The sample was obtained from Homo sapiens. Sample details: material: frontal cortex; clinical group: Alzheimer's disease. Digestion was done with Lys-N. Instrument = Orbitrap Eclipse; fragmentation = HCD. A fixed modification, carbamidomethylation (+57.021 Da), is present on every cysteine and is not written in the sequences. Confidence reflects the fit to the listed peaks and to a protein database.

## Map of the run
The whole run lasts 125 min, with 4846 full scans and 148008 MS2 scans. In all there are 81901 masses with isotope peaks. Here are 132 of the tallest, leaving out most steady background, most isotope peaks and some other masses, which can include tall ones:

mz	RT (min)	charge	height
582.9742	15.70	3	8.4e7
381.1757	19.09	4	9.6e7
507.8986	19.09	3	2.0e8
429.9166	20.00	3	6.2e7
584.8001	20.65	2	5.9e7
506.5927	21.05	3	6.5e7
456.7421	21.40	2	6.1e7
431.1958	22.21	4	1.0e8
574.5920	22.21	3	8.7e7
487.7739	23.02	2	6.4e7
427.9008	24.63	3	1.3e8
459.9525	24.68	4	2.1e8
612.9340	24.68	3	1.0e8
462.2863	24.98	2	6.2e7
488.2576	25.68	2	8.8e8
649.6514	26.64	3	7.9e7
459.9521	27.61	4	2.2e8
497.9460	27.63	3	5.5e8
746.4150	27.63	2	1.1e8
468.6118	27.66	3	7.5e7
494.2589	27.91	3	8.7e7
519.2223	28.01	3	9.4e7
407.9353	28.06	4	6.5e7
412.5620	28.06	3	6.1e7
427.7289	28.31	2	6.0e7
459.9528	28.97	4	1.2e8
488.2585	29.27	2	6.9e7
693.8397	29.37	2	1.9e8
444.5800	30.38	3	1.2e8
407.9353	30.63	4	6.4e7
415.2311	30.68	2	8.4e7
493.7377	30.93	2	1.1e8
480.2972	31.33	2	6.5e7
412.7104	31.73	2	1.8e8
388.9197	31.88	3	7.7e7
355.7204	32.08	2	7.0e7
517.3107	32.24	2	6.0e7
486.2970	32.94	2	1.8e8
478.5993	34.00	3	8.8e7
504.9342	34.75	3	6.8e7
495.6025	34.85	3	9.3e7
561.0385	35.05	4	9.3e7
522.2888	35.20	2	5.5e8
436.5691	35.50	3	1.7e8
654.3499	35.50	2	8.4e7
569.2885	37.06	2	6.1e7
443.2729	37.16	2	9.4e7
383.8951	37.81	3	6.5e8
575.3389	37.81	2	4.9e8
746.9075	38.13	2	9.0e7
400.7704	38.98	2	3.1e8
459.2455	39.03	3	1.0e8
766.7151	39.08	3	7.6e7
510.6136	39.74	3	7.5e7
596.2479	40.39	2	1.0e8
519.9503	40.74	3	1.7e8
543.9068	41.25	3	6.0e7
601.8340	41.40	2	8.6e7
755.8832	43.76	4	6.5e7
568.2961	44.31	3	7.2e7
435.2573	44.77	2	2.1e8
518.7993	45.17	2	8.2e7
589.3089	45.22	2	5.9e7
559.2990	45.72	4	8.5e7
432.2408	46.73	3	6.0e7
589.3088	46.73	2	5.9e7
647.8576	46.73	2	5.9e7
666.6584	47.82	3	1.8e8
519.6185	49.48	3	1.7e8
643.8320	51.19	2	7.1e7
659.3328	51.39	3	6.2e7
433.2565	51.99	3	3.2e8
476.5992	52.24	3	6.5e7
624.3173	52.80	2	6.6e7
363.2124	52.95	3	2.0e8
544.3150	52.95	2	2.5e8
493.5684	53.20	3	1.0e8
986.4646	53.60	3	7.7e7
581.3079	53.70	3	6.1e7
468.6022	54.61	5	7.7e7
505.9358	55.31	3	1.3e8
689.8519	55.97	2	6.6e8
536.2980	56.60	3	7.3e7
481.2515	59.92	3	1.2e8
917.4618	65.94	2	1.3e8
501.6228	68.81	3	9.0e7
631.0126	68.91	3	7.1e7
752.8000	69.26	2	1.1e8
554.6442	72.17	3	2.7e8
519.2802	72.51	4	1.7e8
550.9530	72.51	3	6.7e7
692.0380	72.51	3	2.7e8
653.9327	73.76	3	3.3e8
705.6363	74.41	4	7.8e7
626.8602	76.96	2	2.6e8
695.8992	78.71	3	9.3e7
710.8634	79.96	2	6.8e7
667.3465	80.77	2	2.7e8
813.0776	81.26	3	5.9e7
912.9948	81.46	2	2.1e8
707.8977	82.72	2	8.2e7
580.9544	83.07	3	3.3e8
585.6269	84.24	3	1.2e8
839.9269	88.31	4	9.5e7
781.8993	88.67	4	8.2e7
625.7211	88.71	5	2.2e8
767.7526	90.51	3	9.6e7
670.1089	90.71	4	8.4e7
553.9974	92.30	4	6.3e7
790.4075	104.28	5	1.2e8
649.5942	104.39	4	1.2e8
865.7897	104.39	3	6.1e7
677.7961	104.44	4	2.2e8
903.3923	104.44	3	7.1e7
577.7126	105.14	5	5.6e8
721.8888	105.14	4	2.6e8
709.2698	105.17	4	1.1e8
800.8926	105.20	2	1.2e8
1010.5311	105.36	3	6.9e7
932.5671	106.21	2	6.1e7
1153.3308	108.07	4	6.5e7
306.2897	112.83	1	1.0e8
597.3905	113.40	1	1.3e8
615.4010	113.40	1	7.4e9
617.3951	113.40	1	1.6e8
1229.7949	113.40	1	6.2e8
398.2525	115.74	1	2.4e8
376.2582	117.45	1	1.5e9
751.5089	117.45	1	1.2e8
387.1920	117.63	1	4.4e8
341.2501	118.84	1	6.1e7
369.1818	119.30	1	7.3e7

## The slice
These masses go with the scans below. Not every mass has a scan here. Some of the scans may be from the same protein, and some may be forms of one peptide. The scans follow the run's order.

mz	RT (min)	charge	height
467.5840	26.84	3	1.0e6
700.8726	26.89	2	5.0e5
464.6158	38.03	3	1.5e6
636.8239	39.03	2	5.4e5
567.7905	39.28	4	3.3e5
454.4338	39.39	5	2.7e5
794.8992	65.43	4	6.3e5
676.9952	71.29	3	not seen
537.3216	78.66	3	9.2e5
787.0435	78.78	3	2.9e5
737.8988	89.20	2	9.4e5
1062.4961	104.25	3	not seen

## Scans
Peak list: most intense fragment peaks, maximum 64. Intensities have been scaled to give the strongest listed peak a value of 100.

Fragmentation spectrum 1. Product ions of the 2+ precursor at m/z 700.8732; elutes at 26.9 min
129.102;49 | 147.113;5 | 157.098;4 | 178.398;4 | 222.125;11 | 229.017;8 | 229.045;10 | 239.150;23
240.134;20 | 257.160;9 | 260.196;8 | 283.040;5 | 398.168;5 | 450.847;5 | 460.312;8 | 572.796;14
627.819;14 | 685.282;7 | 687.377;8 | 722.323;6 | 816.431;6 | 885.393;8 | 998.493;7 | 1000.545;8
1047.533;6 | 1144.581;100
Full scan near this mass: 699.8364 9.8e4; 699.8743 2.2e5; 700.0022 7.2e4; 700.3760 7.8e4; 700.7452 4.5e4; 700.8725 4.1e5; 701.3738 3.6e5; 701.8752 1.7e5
Peptide candidates: {"KQPGNETADTVLK": "90%"}
Source protein: Prefoldin subunit 3 (VBP1, P61758)
Labelled peaks:
y1-H2O: 129.102
y1: 147.113
b2-H2O: 239.150
b2-NH3: 240.134
b2: 257.160
y2: 260.196
int(PGNE): 398.168
y4: 460.312
y11^2: 572.796
b12^2: 627.819
y10: 1047.533
y11: 1144.581

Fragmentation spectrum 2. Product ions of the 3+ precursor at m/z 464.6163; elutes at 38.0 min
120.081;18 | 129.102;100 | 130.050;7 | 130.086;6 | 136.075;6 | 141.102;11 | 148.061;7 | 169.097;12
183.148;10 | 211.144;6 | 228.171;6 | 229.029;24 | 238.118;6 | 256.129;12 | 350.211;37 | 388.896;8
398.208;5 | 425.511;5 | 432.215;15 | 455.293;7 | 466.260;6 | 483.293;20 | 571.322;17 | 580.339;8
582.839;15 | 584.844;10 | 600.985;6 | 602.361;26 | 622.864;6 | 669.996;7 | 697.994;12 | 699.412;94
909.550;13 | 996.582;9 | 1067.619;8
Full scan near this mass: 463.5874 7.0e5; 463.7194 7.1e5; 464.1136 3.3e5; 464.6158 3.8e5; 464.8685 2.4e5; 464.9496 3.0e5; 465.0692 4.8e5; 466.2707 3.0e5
Peptide candidates: {"KVPASPLPGLERK": "99%"}
Source protein: Serine/threonine-protein kinase MARK2 (MARK2, Q7KZI7)
Labelled peaks:
y1-H2O: 129.102
y1-NH3: 130.086
int(PA-CO): 141.102
int(PA): 169.097
b2-NH3: 211.144
b2: 228.171
int(PAS-H2O): 238.118
int(PAS): 256.129
y6^2: 350.211
y11^3: 388.896
a5: 455.293
b5: 483.293
b6: 580.339
y11^2: 582.839
y5: 602.361
y6: 699.412
y8: 909.550
y9: 996.582
y10: 1067.619

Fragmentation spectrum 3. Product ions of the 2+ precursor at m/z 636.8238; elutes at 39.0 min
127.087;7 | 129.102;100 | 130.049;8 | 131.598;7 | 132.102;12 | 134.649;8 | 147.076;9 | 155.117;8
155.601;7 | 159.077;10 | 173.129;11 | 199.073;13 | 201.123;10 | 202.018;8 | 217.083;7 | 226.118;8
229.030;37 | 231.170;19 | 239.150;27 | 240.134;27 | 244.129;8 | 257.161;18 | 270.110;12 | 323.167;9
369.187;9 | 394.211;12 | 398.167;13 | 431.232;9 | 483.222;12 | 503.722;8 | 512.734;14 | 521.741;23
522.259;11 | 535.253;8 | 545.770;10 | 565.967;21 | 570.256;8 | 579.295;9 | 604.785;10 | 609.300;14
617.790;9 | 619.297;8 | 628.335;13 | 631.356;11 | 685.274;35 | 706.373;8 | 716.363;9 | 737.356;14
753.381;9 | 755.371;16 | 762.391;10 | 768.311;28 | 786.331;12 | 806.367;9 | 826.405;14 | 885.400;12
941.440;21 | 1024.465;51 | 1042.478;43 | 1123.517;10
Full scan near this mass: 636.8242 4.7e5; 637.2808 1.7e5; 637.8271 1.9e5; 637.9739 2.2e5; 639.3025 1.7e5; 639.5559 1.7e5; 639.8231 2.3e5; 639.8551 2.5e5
Peptide candidates: {"KQPGNETADTVL": "99%"}
Source protein: Prefoldin subunit 3 (VBP1, P61758)
Labelled peaks:
y1: 132.102
y2: 231.170
b2-H2O: 239.150
b2-NH3: 240.134
b2: 257.161
b7-H2O^2: 369.187
b4-NH3: 394.211
int(PGNE): 398.167
b10-H2O^2: 512.734
b10^2: 521.741
int(PGNETA): 570.256
b7-H2O: 737.356
b7: 755.371
b8: 826.405
b9: 941.440
b10-H2O: 1024.465
b10: 1042.478

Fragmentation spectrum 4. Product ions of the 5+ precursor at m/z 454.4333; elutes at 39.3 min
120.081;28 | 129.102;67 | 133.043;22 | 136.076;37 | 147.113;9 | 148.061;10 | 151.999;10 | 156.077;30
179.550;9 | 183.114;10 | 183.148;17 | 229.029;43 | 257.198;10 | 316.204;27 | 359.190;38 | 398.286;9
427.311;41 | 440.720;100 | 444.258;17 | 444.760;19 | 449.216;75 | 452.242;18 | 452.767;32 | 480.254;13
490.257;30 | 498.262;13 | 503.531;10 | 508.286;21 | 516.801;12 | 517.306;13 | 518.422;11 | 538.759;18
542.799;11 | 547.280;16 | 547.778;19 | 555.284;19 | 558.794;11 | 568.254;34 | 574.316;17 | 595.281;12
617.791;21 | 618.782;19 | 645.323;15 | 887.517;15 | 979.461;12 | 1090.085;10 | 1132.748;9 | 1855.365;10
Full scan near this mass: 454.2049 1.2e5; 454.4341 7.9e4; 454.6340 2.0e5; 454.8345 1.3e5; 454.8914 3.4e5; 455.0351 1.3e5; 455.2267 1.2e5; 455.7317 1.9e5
Peptide candidates: {"KRNFILDQCNVYNSGQRR": "90%"}
Source protein: Heterogeneous nuclear ribonucleoprotein U-like protein 2 (HNRNPUL2, Q1KMD3)
Labelled peaks:
F immonium: 120.081
C(cam) immonium: 133.043
Y immonium: 136.076
y6^2: 359.190
y7^2: 440.720
b7^2: 444.258
b7^2 M+1: 444.760
y8^2: 490.257
b8^2: 508.286
y9-NH3^2: 538.759
y9^2: 547.280
y9^2 M+1: 547.778
y10-NH3^2: 618.782
b10^2: 645.323
b7: 887.517

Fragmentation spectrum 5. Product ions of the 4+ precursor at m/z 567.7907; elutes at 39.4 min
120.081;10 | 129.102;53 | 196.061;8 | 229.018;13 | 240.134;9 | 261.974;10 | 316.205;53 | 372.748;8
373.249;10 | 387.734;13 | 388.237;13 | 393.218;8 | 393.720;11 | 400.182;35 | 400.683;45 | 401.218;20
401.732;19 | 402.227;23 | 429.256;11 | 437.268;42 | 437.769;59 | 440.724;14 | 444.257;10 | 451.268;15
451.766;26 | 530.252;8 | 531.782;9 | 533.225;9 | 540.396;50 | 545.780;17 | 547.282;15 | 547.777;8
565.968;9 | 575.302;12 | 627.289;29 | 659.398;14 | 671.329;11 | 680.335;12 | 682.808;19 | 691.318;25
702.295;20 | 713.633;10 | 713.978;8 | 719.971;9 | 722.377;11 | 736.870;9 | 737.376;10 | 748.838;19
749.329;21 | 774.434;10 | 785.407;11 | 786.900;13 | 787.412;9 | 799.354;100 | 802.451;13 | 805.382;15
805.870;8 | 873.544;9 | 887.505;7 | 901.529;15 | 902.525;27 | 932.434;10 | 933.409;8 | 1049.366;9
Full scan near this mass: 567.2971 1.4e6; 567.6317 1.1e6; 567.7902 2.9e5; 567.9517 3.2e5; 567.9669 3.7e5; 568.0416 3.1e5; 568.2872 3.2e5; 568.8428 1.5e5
The same neutral mass as scan 4, in a different charge state and at about the same time. Recurring here: scan 4's b7, b7^2, y7^2 and y9^2.
Peptide candidates: {"KRNFILDQCNVYNSGQRR": "90%"}
Source protein: Heterogeneous nuclear ribonucleoprotein U-like protein 2 (HNRNPUL2, Q1KMD3)
Labelled peaks:
F immonium: 120.081
y7^2: 440.724
b7^2: 444.257
y9^2: 547.282
y10^2: 627.289
b5: 659.398
y11-NH3^2: 682.808
y11^2: 691.318
y12^2: 748.838
y13^2: 805.382
b7: 887.505

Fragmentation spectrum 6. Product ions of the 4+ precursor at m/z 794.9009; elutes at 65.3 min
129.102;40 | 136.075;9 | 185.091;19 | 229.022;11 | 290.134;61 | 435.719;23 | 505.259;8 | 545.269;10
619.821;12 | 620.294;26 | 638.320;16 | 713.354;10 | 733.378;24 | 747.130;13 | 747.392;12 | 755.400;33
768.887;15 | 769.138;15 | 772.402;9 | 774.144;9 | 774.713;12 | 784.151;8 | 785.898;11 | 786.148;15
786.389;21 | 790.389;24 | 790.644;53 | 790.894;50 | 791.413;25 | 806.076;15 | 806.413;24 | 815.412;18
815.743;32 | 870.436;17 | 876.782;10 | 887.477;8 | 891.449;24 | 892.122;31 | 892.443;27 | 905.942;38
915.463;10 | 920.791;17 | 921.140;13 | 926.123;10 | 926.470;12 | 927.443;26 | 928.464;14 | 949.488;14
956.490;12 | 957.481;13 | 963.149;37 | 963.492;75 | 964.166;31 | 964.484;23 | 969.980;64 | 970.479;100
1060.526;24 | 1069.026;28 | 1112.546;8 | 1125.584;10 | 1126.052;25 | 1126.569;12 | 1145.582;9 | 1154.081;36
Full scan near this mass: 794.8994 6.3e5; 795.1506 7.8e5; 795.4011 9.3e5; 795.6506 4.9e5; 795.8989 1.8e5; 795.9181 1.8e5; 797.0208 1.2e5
Peptide candidates: {"[+42.0106]-SSARTPLPTLNERDTEQPTLGHLDSKPSS": "90%"}
Source protein: Serine/threonine-protein kinase MARK2 (MARK2, Q7KZI7)
Labelled peaks:
int(PS): 185.091
y3: 290.134
y8^2: 435.719
y5: 505.259
b5: 545.269
y12^2: 619.821
y6: 620.294
y7: 733.378
b7: 755.400
parent-H2O^4: 790.389
parent-NH3^4: 790.644
b14^2: 790.894
b22^3: 815.412
b22^3 M+1: 815.743
y8: 870.436
b24^3: 891.449
b16^2: 905.942
y9: 927.443
b26^3: 963.149
b26^3 M+1: 963.492
b17^2: 969.980
b17^2 M+1: 970.479
b19-NH3^2: 1060.526
b19^2: 1069.026
y20^2: 1112.546
b20^2: 1125.584
b21-NH3^2: 1145.582
b21^2: 1154.081

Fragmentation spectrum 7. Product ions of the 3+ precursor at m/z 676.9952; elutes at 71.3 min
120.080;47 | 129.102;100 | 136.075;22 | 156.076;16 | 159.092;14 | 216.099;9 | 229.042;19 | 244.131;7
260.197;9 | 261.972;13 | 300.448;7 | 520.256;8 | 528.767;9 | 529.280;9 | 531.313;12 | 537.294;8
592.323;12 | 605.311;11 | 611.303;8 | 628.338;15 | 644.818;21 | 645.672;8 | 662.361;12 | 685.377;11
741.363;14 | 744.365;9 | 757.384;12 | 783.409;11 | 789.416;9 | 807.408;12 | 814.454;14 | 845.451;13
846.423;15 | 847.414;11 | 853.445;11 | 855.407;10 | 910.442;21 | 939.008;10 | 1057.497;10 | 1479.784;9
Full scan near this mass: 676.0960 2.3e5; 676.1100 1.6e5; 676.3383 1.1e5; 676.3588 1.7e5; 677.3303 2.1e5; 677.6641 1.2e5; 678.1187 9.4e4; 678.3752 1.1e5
Peptide candidates: {"KNATNVEQSFM[+15.9949]TMAAEIK": "75%", "KNATNVEQSFMTM[+15.9949]AAEIK": "15%"}
The doubt is over which residue is modified.
Source protein: Ras-related protein Rab-1A (RAB1A, P62820)
Labelled peaks for the first candidate:
F immonium: 120.080
y1-H2O: 129.102
y2: 260.197
y9-H2O^2: 520.256
b5: 529.280
y5: 531.313
b6-NH3: 611.303
b6: 628.338
y6: 662.361
b7: 757.384
y8: 910.442
y9: 1057.497

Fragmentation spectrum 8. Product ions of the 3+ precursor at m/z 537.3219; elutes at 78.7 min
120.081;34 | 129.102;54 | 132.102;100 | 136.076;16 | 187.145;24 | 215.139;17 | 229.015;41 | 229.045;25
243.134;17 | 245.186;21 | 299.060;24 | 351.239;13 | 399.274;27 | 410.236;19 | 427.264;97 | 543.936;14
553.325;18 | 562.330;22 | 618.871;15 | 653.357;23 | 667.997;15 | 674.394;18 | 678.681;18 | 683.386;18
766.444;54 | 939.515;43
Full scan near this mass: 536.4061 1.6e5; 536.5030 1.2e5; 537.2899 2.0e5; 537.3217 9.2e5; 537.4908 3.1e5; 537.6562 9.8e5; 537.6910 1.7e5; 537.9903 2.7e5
Peptide candidates: {"KGQIPEIKQTLEIL": "99%"}
Source protein: Prefoldin subunit 3 (VBP1, P61758)
Labelled peaks:
y1: 132.102
int(TL-CO): 187.145
int(TL): 215.139
int(EI): 243.134
y2: 245.186
a4: 399.274
b4-NH3: 410.236
b4: 427.264
b10-H2O^2: 553.325
b10^2: 562.330
b11^2: 618.871
b6: 653.357
b12-H2O^2: 674.394
b12^2: 683.386
b7: 766.444

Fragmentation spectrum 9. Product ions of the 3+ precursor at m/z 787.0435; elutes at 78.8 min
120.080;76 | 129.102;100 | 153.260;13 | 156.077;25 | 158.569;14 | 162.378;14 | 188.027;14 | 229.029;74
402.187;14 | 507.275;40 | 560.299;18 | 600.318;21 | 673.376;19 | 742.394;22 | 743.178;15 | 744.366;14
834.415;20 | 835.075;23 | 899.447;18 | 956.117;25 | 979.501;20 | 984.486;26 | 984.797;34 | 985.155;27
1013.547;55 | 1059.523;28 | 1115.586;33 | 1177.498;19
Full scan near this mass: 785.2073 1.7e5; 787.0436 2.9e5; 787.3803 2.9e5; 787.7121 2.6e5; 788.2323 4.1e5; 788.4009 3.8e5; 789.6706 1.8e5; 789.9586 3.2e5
Peptide candidates: {"KGEWVDESQTGEPGWLGGELKG": "60%", "anything else": "40%"}
Source protein: Intersectin-1 (ITSN1, Q15811), if the peptide is right
Labelled peaks:
y10^2: 507.275
y6: 560.299
b5: 600.318
y7: 673.376
y9-NH3: 899.447
y10: 1013.547

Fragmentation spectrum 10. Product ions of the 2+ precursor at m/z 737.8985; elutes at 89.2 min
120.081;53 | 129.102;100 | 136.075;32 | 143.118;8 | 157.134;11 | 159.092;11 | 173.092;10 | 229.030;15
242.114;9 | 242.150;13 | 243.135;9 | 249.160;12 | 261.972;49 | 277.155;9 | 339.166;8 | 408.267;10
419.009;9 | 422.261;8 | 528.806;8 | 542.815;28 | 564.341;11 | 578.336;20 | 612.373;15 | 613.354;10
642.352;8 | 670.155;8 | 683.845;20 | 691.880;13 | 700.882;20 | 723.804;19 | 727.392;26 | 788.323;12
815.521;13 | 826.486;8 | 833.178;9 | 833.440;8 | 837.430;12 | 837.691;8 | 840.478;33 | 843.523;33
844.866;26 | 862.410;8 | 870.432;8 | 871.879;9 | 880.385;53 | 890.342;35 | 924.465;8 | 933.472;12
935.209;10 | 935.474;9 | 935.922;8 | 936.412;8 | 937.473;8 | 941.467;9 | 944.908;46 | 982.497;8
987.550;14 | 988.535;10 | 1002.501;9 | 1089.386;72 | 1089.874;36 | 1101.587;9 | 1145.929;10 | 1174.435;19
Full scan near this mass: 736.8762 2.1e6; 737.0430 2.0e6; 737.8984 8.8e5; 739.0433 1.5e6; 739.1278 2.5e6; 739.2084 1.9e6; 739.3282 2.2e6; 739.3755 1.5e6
Peptide candidates: {"KLQEIDIFNNQL": "90%"}
Source protein: Intersectin-1 (ITSN1, Q15811)
Labelled peaks:
F immonium: 120.081
y2-H2O: 242.150
y2-NH3: 243.135
b5: 612.373
b6: 727.392
b7: 840.478
b8: 987.550
b9: 1101.587

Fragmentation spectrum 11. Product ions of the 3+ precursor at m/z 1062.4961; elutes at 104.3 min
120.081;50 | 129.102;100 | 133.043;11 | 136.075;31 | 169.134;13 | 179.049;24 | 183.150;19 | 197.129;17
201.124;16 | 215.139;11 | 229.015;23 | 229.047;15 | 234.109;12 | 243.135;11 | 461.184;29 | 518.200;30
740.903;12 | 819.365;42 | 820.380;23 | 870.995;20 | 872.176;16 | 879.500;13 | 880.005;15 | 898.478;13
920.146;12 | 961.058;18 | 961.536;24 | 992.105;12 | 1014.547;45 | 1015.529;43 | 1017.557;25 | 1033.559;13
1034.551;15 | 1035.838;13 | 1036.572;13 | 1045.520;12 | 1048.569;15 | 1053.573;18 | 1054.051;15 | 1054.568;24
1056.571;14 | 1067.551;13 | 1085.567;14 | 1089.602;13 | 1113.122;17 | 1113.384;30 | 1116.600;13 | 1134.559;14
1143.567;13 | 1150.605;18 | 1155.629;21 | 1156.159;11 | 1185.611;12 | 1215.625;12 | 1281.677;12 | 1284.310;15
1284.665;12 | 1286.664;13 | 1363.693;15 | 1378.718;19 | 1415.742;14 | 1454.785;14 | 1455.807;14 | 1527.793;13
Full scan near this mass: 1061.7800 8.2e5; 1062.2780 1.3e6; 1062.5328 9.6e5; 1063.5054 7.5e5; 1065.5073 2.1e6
Peptide candidates: {"KVDLAQRLQEALDAEMLEDEAGGGGAGPGGAC": "60%", "anything else": "40%"}
Source protein: Heterogeneous nuclear ribonucleoprotein U-like protein 2 (HNRNPUL2, Q1KMD3), if the peptide is right
Labelled peaks:
C(cam) immonium: 133.043
y1: 179.049
y5: 461.184
y6: 518.200
b13^2: 740.903

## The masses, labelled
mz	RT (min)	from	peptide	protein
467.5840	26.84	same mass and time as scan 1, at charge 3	KQPGNETADTVLK	VBP1
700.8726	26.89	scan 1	KQPGNETADTVLK	VBP1
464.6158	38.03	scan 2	KVPASPLPGLERK	MARK2
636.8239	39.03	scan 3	KQPGNETADTVL	VBP1
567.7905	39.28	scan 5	KRNFILDQCNVYNSGQRR	HNRNPUL2
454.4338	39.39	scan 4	KRNFILDQCNVYNSGQRR	HNRNPUL2
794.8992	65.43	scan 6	[+42.0106]-SSARTPLPTLNERDTEQPTLGHLDSKPSS	MARK2
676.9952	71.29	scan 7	KNATNVEQSFM[+15.9949]TMAAEIK (site uncertain)	RAB1A
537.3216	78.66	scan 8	KGQIPEIKQTLEIL	VBP1
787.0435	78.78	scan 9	KGEWVDESQTGEPGWLGGELKG (uncertain)	ITSN1, if the peptide is right
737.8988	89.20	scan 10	KLQEIDIFNNQL	ITSN1
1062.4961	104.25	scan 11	KVDLAQRLQEALDAEMLEDEAGGGGAGPGGAC (uncertain)	HNRNPUL2, if the peptide is right

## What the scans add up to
- Scans 1, 3 and 8: 3 peptides of Prefoldin subunit 3 (VBP1, P61758). These scans cover residues 39-51 and 75-88 of its 197 residues.
- Scans 2 and 6: 2 peptides of Serine/threonine-protein kinase MARK2 (MARK2, Q7KZI7). These scans cover residues 2-30 and 452-464 of its 788 residues.